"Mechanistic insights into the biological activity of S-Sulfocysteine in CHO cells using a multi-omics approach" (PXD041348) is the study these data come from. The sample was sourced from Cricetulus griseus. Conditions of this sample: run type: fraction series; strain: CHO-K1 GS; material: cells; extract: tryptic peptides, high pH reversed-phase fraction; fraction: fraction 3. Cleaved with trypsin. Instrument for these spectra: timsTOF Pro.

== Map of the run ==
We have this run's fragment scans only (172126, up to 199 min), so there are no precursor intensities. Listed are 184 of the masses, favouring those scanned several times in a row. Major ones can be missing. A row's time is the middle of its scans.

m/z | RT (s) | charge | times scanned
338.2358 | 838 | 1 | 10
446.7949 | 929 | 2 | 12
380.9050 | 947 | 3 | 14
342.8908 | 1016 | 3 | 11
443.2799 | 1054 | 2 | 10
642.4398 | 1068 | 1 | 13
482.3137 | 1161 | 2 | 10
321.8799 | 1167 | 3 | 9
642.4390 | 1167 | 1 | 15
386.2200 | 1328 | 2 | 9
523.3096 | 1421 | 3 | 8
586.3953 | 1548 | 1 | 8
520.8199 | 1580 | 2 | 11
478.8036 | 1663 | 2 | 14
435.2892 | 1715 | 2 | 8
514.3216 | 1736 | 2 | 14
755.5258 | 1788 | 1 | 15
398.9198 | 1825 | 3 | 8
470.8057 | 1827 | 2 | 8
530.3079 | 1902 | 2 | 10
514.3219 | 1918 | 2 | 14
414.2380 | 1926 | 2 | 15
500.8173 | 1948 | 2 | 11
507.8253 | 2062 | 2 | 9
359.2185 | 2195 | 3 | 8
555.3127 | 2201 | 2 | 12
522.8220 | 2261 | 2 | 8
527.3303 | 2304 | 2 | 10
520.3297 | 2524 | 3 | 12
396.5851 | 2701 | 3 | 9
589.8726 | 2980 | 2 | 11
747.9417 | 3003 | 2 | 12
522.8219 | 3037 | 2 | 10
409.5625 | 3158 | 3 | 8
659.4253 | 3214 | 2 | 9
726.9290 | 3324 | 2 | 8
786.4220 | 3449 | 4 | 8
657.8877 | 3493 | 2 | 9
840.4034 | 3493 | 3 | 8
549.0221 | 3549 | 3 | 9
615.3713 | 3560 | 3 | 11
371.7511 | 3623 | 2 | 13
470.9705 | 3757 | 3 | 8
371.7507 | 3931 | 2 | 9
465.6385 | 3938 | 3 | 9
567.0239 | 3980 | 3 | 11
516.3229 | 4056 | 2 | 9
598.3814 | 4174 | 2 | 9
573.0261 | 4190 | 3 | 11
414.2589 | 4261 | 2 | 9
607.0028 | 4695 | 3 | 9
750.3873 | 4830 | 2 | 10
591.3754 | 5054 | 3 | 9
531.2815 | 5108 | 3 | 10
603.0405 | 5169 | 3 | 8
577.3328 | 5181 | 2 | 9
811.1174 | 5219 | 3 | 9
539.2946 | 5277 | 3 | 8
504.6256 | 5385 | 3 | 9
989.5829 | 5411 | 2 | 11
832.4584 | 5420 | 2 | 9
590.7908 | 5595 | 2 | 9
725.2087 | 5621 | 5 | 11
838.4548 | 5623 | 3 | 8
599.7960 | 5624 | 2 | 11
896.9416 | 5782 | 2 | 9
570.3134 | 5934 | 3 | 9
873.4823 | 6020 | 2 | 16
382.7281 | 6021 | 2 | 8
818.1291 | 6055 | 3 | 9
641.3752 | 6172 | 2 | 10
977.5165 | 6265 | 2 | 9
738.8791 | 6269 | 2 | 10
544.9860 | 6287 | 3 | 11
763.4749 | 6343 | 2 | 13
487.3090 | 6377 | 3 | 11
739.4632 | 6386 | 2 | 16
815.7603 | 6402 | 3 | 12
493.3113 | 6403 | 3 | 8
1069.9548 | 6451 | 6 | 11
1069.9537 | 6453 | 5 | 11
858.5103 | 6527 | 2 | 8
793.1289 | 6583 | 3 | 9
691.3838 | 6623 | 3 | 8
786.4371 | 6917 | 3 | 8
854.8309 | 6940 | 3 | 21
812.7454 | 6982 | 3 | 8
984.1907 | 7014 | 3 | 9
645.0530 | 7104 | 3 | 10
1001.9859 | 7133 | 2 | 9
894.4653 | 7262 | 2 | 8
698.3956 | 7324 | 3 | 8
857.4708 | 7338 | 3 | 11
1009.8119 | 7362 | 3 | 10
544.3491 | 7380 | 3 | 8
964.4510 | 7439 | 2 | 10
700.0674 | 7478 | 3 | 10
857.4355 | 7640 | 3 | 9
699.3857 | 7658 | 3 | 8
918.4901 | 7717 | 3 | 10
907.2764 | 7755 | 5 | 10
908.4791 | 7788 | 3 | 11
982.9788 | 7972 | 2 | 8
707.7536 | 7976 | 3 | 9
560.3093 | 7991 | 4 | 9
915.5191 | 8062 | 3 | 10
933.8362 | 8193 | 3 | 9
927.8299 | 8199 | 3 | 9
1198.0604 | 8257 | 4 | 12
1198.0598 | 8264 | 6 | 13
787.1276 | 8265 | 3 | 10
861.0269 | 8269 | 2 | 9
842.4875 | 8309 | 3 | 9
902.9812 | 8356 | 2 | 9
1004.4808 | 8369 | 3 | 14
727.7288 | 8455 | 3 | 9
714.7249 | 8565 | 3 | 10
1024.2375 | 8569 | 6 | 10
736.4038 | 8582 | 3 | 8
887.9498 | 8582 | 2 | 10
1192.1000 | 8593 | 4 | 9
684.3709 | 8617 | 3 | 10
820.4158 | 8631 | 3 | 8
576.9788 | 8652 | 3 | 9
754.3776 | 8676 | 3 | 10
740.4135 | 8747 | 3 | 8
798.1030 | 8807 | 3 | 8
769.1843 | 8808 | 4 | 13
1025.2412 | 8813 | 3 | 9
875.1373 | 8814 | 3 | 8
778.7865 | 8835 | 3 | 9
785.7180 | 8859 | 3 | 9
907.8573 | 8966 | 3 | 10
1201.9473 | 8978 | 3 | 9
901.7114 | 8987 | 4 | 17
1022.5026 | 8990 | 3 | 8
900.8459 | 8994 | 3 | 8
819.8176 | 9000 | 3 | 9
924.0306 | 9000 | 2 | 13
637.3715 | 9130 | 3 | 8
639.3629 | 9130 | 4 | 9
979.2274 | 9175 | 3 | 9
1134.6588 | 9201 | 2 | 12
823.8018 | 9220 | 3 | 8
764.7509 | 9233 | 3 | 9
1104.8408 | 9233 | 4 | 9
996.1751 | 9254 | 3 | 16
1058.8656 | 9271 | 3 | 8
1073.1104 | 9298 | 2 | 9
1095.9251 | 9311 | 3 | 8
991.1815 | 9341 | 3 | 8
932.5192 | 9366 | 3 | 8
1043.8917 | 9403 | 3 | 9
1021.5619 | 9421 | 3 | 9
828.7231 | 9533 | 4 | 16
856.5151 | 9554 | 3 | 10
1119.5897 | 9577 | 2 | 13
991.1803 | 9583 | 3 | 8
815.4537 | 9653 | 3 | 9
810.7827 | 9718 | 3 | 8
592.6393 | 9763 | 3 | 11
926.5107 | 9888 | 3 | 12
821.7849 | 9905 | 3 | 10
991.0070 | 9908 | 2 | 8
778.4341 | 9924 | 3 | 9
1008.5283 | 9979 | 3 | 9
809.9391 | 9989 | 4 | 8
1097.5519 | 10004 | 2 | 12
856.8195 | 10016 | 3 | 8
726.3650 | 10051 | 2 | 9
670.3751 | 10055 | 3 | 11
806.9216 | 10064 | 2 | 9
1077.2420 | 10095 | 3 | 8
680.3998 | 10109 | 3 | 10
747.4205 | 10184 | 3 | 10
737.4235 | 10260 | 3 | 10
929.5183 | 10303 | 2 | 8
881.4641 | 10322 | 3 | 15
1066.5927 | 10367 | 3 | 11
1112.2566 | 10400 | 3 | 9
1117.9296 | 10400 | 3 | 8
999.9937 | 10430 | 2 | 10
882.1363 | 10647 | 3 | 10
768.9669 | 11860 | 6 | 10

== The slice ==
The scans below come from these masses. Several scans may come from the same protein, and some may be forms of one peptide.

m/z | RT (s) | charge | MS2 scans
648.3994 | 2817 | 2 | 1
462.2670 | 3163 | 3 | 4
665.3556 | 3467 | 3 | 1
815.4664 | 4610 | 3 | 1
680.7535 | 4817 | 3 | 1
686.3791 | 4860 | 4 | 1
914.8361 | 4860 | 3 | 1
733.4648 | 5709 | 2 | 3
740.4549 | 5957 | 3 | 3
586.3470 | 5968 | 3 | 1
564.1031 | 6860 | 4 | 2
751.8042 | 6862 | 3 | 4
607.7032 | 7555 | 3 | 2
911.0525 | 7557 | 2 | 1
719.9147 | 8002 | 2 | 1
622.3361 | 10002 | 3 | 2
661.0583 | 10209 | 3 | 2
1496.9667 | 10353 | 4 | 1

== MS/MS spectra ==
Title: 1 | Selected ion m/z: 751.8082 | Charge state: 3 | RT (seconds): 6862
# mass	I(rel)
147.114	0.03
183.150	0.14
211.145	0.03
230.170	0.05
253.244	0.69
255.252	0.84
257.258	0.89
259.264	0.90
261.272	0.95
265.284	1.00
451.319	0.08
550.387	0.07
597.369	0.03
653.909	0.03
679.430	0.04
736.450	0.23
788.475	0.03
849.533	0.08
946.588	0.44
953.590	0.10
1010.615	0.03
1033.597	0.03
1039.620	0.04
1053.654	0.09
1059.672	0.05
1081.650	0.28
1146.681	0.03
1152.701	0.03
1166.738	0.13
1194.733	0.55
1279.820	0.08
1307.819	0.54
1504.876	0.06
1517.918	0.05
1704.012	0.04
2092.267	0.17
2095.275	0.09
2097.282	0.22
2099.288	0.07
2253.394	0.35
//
Putative peptide: (tmtpro)-K(tmtpro)TDGALLPIGEVK(tmtpro) - confident, 99%
Protein: Intercellular adhesion molecule 1 (ICAM1, Q9ERF7)
Fragment ions:
451.319: y1
550.387: y2
679.430: y3
736.450: y4
849.533: y5
946.588: y6
953.590: b3
1010.615: b4
1053.654: a5
1059.672: y7
1081.650: b5
1166.738: a6
1194.733: b6
1279.820: a7
1307.819: b7
1704.012: b11
2253.394: prec

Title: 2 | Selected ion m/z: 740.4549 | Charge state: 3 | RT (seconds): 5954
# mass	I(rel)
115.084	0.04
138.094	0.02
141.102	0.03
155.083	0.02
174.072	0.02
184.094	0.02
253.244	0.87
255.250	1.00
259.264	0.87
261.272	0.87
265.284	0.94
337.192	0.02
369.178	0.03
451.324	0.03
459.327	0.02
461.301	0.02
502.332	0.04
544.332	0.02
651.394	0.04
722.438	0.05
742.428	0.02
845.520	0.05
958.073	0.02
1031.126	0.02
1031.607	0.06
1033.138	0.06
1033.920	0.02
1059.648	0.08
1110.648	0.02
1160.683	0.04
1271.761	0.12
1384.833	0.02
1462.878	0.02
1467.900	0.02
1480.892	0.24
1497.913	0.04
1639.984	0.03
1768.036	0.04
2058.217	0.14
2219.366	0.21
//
Putative peptide: (tmtpro)-GPAPK(tmtpro)PDLLAAEK(tmtpro) - probable, 90%
Protein: Putative G-protein coupled receptor 111 (I79_014208, G3HTI3)
Fragment ions:
451.324: y1
502.332: a3
651.394: y3
722.438: y4
845.520: y10++
1160.683: y8
1271.761: b7
1384.833: b8
1480.892: b9-NH3
1497.913: b9
1639.984: b11

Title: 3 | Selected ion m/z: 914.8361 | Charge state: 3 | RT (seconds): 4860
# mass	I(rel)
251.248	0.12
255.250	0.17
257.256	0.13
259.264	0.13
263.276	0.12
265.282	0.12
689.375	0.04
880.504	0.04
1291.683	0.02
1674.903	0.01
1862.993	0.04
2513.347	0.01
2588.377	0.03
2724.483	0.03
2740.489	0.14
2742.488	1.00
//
Putative peptide: (tmtpro)-DTSYSSK(tmtpro)PSLSTPSSASK(tmtpro) - possible, 60%; else other - possible, 40%
Protein: Putative G-protein coupled receptor 111 (I79_014208, G3HTI3), if the peptide is right
Fragment ions:
689.375: b7++
880.504: y6
1674.903: b10
1862.993: b12
2742.488: prec

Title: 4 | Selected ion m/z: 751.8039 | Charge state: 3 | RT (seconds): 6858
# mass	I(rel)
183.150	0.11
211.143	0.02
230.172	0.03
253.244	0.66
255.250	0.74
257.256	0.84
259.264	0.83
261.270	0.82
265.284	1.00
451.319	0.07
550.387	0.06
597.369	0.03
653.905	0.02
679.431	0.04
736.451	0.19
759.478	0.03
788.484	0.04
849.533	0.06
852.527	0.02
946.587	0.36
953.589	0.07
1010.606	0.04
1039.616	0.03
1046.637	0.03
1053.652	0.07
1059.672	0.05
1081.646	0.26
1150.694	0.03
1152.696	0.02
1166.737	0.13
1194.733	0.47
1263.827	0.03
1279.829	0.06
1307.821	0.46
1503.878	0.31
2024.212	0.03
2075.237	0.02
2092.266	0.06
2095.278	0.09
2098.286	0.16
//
The same precursor as scan 1 and at about the same time. The peaks in common include scan 1's b7, y1, y2, y3, y4, y5, y6 and y7.
Putative peptide: (tmtpro)-K(tmtpro)TDGALLPIGEVK(tmtpro) - confident, 99%
Protein: Intercellular adhesion molecule 1 (ICAM1, Q9ERF7)
Fragment ions:
451.319: y1
550.387: y2
679.431: y3
736.451: y4
759.478: b9++
849.533: y5
946.587: y6
953.589: b3
1010.606: b4
1053.652: a5
1059.672: y7
1081.646: b5
1166.737: a6
1194.733: b6
1307.821: b7

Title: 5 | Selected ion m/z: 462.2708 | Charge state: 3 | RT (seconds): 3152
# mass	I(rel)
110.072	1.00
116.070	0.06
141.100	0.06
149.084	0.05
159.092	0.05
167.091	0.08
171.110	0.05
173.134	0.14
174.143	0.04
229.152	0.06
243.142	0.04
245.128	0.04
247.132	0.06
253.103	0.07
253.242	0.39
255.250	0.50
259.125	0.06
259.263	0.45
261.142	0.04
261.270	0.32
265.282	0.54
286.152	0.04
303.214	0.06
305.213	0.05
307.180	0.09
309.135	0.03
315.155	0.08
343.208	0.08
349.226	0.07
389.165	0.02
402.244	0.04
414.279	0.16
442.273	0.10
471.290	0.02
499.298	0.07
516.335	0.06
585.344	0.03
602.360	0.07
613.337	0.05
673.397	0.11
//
Putative peptide: (tmtpro)-HGNVASLVQR - confident, 99%
Protein: Putative G-protein coupled receptor 111 (I79_014208, G3HTI3)
Fragment ions:
110.072: imm H
286.152: y2-NH3
305.213: cleaved tag
402.244: y3
414.279: a1
442.273: b1
499.298: b2
585.344: a3
602.360: y5
613.337: b3
673.397: y6

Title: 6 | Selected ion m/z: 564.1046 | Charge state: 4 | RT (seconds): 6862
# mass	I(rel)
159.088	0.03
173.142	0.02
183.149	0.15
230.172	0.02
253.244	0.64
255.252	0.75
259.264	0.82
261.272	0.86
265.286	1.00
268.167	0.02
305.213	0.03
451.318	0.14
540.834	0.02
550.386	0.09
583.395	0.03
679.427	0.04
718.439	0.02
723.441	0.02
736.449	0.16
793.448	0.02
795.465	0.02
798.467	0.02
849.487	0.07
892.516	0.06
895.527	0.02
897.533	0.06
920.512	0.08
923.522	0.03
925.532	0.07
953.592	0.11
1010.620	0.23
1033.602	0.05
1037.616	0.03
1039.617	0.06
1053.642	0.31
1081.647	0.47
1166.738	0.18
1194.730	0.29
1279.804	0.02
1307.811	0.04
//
Same neutral mass as scan 4, in a different charge state and at about the same time. Recurring here: that scan's b3, b5, b6, b7, y1, y2, y3 and y4.
Putative peptide: (tmtpro)-K(tmtpro)TDGALLPIGEVK(tmtpro) - confident, 99%
Protein: Intercellular adhesion molecule 1 (ICAM1, Q9ERF7)
Fragment ions:
268.167: int. PIG
305.213: cleaved tag
451.318: y1
550.386: y2
679.427: y3
718.439: y4-H2O
736.449: y4
953.592: b3
1081.647: b5
1166.738: a6
1194.730: b6
1307.811: b7

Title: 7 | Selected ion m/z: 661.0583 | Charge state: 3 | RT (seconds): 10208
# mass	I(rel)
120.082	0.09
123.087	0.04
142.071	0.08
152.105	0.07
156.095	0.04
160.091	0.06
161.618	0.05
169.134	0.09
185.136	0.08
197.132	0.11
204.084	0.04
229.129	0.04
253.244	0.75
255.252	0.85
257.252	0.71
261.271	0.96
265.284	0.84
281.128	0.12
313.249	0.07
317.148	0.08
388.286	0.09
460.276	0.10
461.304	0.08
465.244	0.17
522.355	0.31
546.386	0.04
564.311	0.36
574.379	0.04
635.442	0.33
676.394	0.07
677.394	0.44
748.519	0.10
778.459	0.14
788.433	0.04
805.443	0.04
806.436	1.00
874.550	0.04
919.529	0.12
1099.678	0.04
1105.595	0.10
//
Putative peptide: (tmtpro)-C(cam)VLELADQILK(tmtpro)A - confident, 99%
Protein: Intercellular adhesion molecule 1 (ICAM1, Q9ERF7)
Fragment ions:
465.244: b1
522.355: y2
564.311: b2
635.442: y3
677.394: b3
748.519: y4
788.433: b4-H2O
806.436: b4
919.529: b5
1105.595: b7

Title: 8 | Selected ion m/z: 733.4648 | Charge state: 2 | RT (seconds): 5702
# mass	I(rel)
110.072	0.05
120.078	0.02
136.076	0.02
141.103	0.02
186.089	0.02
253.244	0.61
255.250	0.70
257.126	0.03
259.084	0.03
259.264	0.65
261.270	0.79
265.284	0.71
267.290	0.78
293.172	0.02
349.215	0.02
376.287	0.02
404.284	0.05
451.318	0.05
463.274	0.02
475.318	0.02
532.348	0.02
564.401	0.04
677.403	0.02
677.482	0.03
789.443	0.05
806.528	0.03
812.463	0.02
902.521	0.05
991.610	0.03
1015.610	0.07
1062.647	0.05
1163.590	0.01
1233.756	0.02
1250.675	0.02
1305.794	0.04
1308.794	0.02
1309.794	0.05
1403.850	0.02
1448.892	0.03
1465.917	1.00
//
Putative peptide: (tmtpro)-VAGQELLK(tmtpro) - probable, 90%
Protein: Intercellular adhesion molecule 1 (ICAM1, Q9ERF7)
Fragment ions:
376.287: a1
404.284: b1
451.318: y1
475.318: b2
532.348: b3
564.401: y2
677.482: y3
789.443: b5
806.528: y4
902.521: b6
991.610: y6
1015.610: b7
1062.647: y7
1465.917: prec

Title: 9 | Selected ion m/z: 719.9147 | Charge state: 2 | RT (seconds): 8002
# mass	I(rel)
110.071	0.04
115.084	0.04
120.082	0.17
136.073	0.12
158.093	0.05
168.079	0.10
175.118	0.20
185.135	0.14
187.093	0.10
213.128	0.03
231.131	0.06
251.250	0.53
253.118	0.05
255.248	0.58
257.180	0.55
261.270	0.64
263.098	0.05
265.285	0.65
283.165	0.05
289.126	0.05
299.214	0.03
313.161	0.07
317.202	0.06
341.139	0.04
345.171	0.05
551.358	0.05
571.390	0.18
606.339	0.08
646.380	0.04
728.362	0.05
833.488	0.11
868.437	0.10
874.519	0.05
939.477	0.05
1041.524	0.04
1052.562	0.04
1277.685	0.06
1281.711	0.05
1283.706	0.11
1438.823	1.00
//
Putative peptide: (tmtpro)-SVDFDALLVR - confident, 99%
Protein: Putative G-protein coupled receptor 111 (I79_014208, G3HTI3)
Fragment ions:
120.082: imm F
158.093: y1-NH3
175.118: y1
571.390: y5
606.339: b3
833.488: y7
868.437: b5
939.477: b6
1052.562: b7
1438.823: prec

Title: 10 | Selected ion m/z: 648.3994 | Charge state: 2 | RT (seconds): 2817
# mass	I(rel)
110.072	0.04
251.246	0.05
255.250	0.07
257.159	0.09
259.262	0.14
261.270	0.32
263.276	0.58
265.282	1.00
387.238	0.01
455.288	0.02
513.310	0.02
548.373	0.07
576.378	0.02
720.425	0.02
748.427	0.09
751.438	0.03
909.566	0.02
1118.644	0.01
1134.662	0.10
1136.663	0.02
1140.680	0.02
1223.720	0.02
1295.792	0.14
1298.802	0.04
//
Putative peptide: (tmtpro)-AVTGDPK(tmtpro) - probable, 85%; else other - unlikely, 15%
Protein: Dynein heavy chain 10, axonemal isoform X2 (Dnah10, A0A9J7JLR9)
Fragment ions:
548.373: y2
576.378: b3
720.425: y4
748.427: b5

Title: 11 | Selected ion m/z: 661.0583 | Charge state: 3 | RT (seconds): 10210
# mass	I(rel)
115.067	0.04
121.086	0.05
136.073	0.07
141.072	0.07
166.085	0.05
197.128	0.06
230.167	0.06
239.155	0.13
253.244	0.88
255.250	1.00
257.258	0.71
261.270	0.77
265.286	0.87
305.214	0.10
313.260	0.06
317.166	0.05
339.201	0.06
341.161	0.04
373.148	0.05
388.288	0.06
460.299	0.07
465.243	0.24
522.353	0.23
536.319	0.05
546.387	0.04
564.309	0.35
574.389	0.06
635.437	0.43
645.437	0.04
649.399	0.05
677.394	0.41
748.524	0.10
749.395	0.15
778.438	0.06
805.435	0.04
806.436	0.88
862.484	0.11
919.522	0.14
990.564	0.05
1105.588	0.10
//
Same precursor as scan 7 and at about the same time. The peaks in common include scan 7's b2, b3, b4, b5, b7, y2, y3 and y4.
Putative peptide: (tmtpro)-C(cam)VLELADQILK(tmtpro)A - confident, 99%
Protein: Intercellular adhesion molecule 1 (ICAM1, Q9ERF7)
Fragment ions:
305.214: cleaved tag
465.243: b1
522.353: y2
536.319: a2
564.309: b2
635.437: y3
649.399: a3
677.394: b3
748.524: y4
778.438: a4
806.436: b4
919.522: b5
990.564: b6
1105.588: b7

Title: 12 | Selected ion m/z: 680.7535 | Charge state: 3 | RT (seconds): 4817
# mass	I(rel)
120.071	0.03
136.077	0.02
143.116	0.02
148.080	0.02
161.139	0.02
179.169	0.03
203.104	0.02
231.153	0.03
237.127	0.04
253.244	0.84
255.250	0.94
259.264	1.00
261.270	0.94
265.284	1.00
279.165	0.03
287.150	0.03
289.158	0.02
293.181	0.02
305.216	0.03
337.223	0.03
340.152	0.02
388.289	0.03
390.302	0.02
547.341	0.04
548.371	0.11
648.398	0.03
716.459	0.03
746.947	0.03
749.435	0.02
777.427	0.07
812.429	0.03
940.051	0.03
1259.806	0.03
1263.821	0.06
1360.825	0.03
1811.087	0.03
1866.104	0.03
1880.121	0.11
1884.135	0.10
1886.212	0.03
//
Putative peptide: (tmtpro)-IETEPVSK(tmtpro)PK(tmtpro) - probable, 90%
Protein: Putative G-protein coupled receptor 111 (I79_014208, G3HTI3)
Fragment ions:
305.216: cleaved tag
390.302: a1
547.341: b2
548.371: y2
648.398: b3
746.947: b8++
749.435: a4
777.427: b4
1263.821: y6

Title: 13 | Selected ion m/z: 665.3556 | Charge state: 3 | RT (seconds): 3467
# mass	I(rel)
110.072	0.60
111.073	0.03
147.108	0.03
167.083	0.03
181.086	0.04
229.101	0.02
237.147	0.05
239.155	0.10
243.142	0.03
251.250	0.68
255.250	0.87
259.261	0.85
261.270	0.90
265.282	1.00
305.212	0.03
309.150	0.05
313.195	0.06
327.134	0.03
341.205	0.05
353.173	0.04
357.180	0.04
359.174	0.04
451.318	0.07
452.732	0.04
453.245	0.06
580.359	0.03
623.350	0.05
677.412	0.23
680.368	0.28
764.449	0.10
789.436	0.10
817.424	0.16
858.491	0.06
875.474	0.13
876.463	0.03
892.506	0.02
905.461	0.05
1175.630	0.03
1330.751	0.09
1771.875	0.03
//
Putative peptide: (tmtpro)-FNGGHSPTQSPEK(tmtpro) - confident, 99%
Protein: Putative G-protein coupled receptor 111 (I79_014208, G3HTI3)
Fragment ions:
110.072: imm H
305.212: cleaved tag
451.318: y1
452.732: b6++
580.359: y2
623.350: b3
677.412: y3
680.368: b4
764.449: y4
817.424: b5
875.474: y5-NH3
892.506: y5

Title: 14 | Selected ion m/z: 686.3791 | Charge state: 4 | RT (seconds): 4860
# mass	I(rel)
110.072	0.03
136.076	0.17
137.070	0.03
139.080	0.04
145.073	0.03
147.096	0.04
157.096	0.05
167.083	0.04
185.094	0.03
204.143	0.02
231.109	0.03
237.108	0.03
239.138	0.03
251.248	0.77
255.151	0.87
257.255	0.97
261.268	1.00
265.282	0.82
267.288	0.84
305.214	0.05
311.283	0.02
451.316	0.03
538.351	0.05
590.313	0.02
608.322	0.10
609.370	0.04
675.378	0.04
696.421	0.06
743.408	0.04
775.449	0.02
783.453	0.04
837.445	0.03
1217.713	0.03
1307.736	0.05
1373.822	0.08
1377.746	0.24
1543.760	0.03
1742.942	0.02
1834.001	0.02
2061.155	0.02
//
Putative peptide: (tmtpro)-DTSYSSK(tmtpro)PSLSTPSSASK(tmtpro) - probable, 90%
Protein: Putative G-protein coupled receptor 111 (I79_014208, G3HTI3)
Fragment ions:
136.076: imm Y
305.214: cleaved tag
451.316: y1
538.351: y2
590.313: b3-H2O
608.322: b3
696.421: y4
783.453: y5
1377.746: b7

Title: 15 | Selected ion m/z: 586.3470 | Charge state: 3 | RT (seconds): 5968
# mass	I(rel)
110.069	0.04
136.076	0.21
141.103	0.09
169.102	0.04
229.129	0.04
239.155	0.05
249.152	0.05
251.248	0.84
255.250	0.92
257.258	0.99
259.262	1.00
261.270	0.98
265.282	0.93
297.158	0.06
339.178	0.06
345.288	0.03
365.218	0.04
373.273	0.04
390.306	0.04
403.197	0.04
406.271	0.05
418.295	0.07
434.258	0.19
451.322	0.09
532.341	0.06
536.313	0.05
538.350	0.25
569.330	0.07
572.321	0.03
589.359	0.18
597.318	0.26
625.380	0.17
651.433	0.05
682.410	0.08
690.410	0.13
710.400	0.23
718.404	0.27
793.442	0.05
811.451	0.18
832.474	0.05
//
Putative peptide: (tmtpro)-INGEISTISSK(tmtpro) - probable, 90%
Protein: Putative G-protein coupled receptor 111 (I79_014208, G3HTI3)
Fragment ions:
390.306: a1
418.295: b1
451.322: y1
532.341: b2
538.350: y2
589.359: b3
625.380: y3
690.410: a4
718.404: b4

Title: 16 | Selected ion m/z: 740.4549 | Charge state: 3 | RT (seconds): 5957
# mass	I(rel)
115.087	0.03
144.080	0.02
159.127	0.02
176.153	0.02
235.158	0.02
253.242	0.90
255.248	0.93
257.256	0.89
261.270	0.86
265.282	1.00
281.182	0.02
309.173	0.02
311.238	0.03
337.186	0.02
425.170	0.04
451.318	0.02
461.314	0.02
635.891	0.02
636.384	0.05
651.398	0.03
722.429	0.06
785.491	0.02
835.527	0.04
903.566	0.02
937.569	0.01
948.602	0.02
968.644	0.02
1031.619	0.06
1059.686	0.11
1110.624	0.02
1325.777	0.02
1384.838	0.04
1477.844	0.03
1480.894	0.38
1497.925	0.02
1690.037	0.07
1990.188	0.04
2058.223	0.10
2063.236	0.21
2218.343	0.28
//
Same precursor as scan 2 and at about the same time. Shared peaks include scan 2's b8, b9, y1, y3 and y4.
Putative peptide: (tmtpro)-GPAPK(tmtpro)PDLLAAEK(tmtpro) - probable, 90%
Protein: Putative G-protein coupled receptor 111 (I79_014208, G3HTI3)
Fragment ions:
451.318: y1
636.384: b7++
651.398: y3
722.429: y4
835.527: y5
948.602: y6
1059.686: b5
1384.838: b8
1480.894: b9-NH3
1497.925: b9
1690.037: y10

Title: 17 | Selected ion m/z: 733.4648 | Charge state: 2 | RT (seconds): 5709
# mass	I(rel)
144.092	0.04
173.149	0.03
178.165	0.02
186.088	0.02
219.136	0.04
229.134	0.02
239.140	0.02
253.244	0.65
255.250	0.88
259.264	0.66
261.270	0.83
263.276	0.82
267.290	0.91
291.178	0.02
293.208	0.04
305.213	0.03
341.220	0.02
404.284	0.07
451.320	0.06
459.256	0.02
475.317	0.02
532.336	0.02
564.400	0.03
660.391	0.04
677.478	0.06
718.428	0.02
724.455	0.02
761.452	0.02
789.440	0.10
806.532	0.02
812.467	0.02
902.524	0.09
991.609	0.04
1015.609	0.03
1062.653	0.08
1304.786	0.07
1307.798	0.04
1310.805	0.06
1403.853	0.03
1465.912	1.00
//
Same precursor as scan 8 and at about the same time. The peaks in common include that scan's b6, b7, y1, y2, y3, y4, y6 and y7.
Putative peptide: (tmtpro)-VAGQELLK(tmtpro) - probable, 90%
Protein: Intercellular adhesion molecule 1 (ICAM1, Q9ERF7)
Fragment ions:
305.213: cleaved tag
404.284: b1
451.320: y1
475.317: b2
532.336: b3
564.400: y2
660.391: b4
677.478: y3
724.455: prec-H2O++
789.440: b5
806.532: y4
902.524: b6
991.609: y6
1015.609: b7
1062.653: y7
1465.912: prec

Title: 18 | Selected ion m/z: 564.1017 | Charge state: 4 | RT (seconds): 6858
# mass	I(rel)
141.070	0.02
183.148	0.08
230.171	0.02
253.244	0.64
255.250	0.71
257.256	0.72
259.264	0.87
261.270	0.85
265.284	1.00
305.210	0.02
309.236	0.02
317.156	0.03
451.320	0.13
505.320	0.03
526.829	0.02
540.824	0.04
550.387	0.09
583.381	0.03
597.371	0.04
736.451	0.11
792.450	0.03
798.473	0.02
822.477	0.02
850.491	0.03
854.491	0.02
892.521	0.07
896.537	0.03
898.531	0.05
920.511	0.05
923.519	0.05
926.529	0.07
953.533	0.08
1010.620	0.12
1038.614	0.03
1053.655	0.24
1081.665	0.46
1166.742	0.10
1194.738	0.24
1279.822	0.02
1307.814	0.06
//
The same precursor as scan 6 and at about the same time. Recurring here: scan 6's b5, b6, b7, y1, y2 and y4.
Putative peptide: (tmtpro)-K(tmtpro)TDGALLPIGEVK(tmtpro) - confident, 99%
Protein: Intercellular adhesion molecule 1 (ICAM1, Q9ERF7)
Fragment ions:
451.320: y1
550.387: y2
736.451: y4
1010.620: b4
1053.655: a5
1081.665: b5
1166.742: a6
1194.738: b6
1279.822: a7
1307.814: b7

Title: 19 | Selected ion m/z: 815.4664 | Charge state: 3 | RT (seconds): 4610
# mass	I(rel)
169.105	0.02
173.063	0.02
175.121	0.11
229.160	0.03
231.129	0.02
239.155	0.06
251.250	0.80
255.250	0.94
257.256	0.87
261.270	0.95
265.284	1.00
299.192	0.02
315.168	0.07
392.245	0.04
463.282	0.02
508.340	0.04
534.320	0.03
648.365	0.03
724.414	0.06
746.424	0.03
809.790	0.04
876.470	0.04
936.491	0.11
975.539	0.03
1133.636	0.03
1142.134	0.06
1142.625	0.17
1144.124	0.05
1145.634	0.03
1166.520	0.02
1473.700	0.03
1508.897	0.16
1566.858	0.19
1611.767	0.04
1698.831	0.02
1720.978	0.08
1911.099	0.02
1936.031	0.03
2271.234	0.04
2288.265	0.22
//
Putative peptide: (tmtpro)-TQNVEVTK(tmtpro)PDTDGK(tmtpro) - probable, 90%
Protein: Putative G-protein coupled receptor 111 (I79_014208, G3HTI3)
Fragment ions:
508.340: y2
534.320: b2
648.365: b3
724.414: y4
746.424: b8-NH3++
809.790: prec-NH3+++
876.470: b5
936.491: y6
975.539: b6
1508.897: b8
1720.978: b10
1911.099: y12

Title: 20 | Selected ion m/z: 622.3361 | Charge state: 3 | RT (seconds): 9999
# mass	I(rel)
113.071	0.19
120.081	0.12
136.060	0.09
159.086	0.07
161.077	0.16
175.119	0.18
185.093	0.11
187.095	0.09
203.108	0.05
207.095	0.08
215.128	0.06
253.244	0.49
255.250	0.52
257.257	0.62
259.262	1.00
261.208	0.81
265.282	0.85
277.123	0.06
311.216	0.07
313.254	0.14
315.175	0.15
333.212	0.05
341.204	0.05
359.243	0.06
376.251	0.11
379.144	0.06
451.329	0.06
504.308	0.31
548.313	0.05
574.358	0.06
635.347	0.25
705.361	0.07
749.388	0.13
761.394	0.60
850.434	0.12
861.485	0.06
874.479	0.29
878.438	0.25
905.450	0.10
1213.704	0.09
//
Putative peptide: (tmtpro)-AQMNELLGMVDALR - confident, 99%
Protein: Putative G-protein coupled receptor 111 (I79_014208, G3HTI3)
Fragment ions:
175.119: y1
359.243: y3
376.251: b1
504.308: b2
635.347: b3
749.388: b4
761.394: y7
850.434: a5
874.479: y8
878.438: b5

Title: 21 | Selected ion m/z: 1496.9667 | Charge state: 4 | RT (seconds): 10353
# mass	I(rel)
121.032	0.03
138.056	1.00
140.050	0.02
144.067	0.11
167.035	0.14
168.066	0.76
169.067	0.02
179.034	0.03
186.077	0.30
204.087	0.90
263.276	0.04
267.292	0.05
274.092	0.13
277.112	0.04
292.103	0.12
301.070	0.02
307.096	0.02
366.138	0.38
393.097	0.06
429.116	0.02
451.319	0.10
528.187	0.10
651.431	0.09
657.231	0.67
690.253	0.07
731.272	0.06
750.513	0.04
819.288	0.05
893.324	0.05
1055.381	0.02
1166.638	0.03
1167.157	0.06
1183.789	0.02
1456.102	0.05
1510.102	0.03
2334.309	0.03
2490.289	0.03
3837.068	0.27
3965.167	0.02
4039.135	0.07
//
Putative peptide: unassigned

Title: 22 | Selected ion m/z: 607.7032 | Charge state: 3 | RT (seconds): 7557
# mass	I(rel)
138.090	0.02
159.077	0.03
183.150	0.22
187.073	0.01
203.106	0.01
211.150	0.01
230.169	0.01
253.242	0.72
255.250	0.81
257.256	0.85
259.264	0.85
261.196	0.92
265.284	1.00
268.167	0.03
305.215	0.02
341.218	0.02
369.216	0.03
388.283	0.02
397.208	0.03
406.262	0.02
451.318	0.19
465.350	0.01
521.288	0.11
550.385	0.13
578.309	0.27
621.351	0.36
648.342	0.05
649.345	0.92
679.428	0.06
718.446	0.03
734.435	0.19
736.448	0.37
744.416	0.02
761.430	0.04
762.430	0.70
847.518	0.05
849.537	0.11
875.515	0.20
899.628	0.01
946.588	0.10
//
Against scan 18, the neutral mass is about 432.29 Da lighter. Shared peaks include scan 18's y1, y2 and y4. Moved by the same mass: that scan's b6 to 762.430 (b5 here), b7 to 875.515 (b6 here).
Putative peptide: (tmtpro)-TDGALLPIGEVK(tmtpro) - confident, 99%
Protein: Intercellular adhesion molecule 1 (ICAM1, Q9ERF7)
Fragment ions:
268.167: int. PIG
305.215: cleaved tag
397.208: int. PIGE
406.262: b1
451.318: y1
521.288: b2
550.385: y2
578.309: b3
621.351: a4
649.345: b4
679.428: y3
718.446: y4-H2O
734.435: a5
736.448: y4
744.416: b5-H2O
762.430: b5
847.518: a6
849.537: y5
875.515: b6
946.588: y6

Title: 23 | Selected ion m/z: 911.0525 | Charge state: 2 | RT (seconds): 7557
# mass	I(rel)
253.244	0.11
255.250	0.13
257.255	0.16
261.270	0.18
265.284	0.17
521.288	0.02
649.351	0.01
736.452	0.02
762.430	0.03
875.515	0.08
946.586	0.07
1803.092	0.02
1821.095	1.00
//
The same neutral mass as scan 22, at another charge and at about the same time. Recurring here: scan 22's b2, b4, b5, b6, y4 and y6.
Putative peptide: (tmtpro)-TDGALLPIGEVK(tmtpro) - probable, 90%
Protein: Intercellular adhesion molecule 1 (ICAM1, Q9ERF7)
Fragment ions:
521.288: b2
649.351: b4
736.452: y4
762.430: b5
875.515: b6
946.586: y6
1821.095: prec

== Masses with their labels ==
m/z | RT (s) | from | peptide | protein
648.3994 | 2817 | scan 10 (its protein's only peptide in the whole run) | (tmtpro)-AVTGDPK(tmtpro) | Dnah10 (rests on one peptide)
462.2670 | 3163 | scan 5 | (tmtpro)-HGNVASLVQR | Putative G-protein coupled receptor 111 (G3HTI3)
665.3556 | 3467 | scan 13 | (tmtpro)-FNGGHSPTQSPEK(tmtpro) | Putative G-protein coupled receptor 111 (G3HTI3)
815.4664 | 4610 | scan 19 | (tmtpro)-TQNVEVTK(tmtpro)PDTDGK(tmtpro) | Putative G-protein coupled receptor 111 (G3HTI3)
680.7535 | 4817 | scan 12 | (tmtpro)-IETEPVSK(tmtpro)PK(tmtpro) | Putative G-protein coupled receptor 111 (G3HTI3)
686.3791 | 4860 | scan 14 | (tmtpro)-DTSYSSK(tmtpro)PSLSTPSSASK(tmtpro) | Putative G-protein coupled receptor 111 (G3HTI3)
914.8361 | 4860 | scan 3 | (tmtpro)-DTSYSSK(tmtpro)PSLSTPSSASK(tmtpro) (uncertain) | Putative G-protein coupled receptor 111 (G3HTI3), if the peptide is right
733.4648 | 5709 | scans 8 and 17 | (tmtpro)-VAGQELLK(tmtpro) | ICAM1
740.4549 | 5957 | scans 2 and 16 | (tmtpro)-GPAPK(tmtpro)PDLLAAEK(tmtpro) | Putative G-protein coupled receptor 111 (G3HTI3)
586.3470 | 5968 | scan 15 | (tmtpro)-INGEISTISSK(tmtpro) | Putative G-protein coupled receptor 111 (G3HTI3)
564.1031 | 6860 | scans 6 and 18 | (tmtpro)-K(tmtpro)TDGALLPIGEVK(tmtpro) | ICAM1
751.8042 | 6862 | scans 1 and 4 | (tmtpro)-K(tmtpro)TDGALLPIGEVK(tmtpro) | ICAM1
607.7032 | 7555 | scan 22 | (tmtpro)-TDGALLPIGEVK(tmtpro) | ICAM1
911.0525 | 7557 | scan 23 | (tmtpro)-TDGALLPIGEVK(tmtpro) | ICAM1
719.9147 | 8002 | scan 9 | (tmtpro)-SVDFDALLVR | Putative G-protein coupled receptor 111 (G3HTI3)
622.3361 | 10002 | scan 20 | (tmtpro)-AQMNELLGMVDALR | Putative G-protein coupled receptor 111 (G3HTI3)
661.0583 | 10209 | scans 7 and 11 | (tmtpro)-C(cam)VLELADQILK(tmtpro)A | ICAM1
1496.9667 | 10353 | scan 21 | unlabelled | -

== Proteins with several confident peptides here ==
- Scans 1, 4, 6, 7, 8, 11, 17, 18, 22 and 23: 4 peptides of Intercellular adhesion molecule 1 (ICAM1, Q9ERF7). These scans cover residues 290-301, 373-380 and 430-442 of its 527 residues.
- Scans 2, 5, 9, 12, 13, 14, 15, 16, 19 and 20: 9 peptides of Putative G-protein coupled receptor 111 (I79_014208, G3HTI3). These scans cover residues 28-37, 104-117, 162-174, 241-261, 273-282, 320-332, 353-370 and 401-414 of its 1424 residues. Scan 3 may belong here too.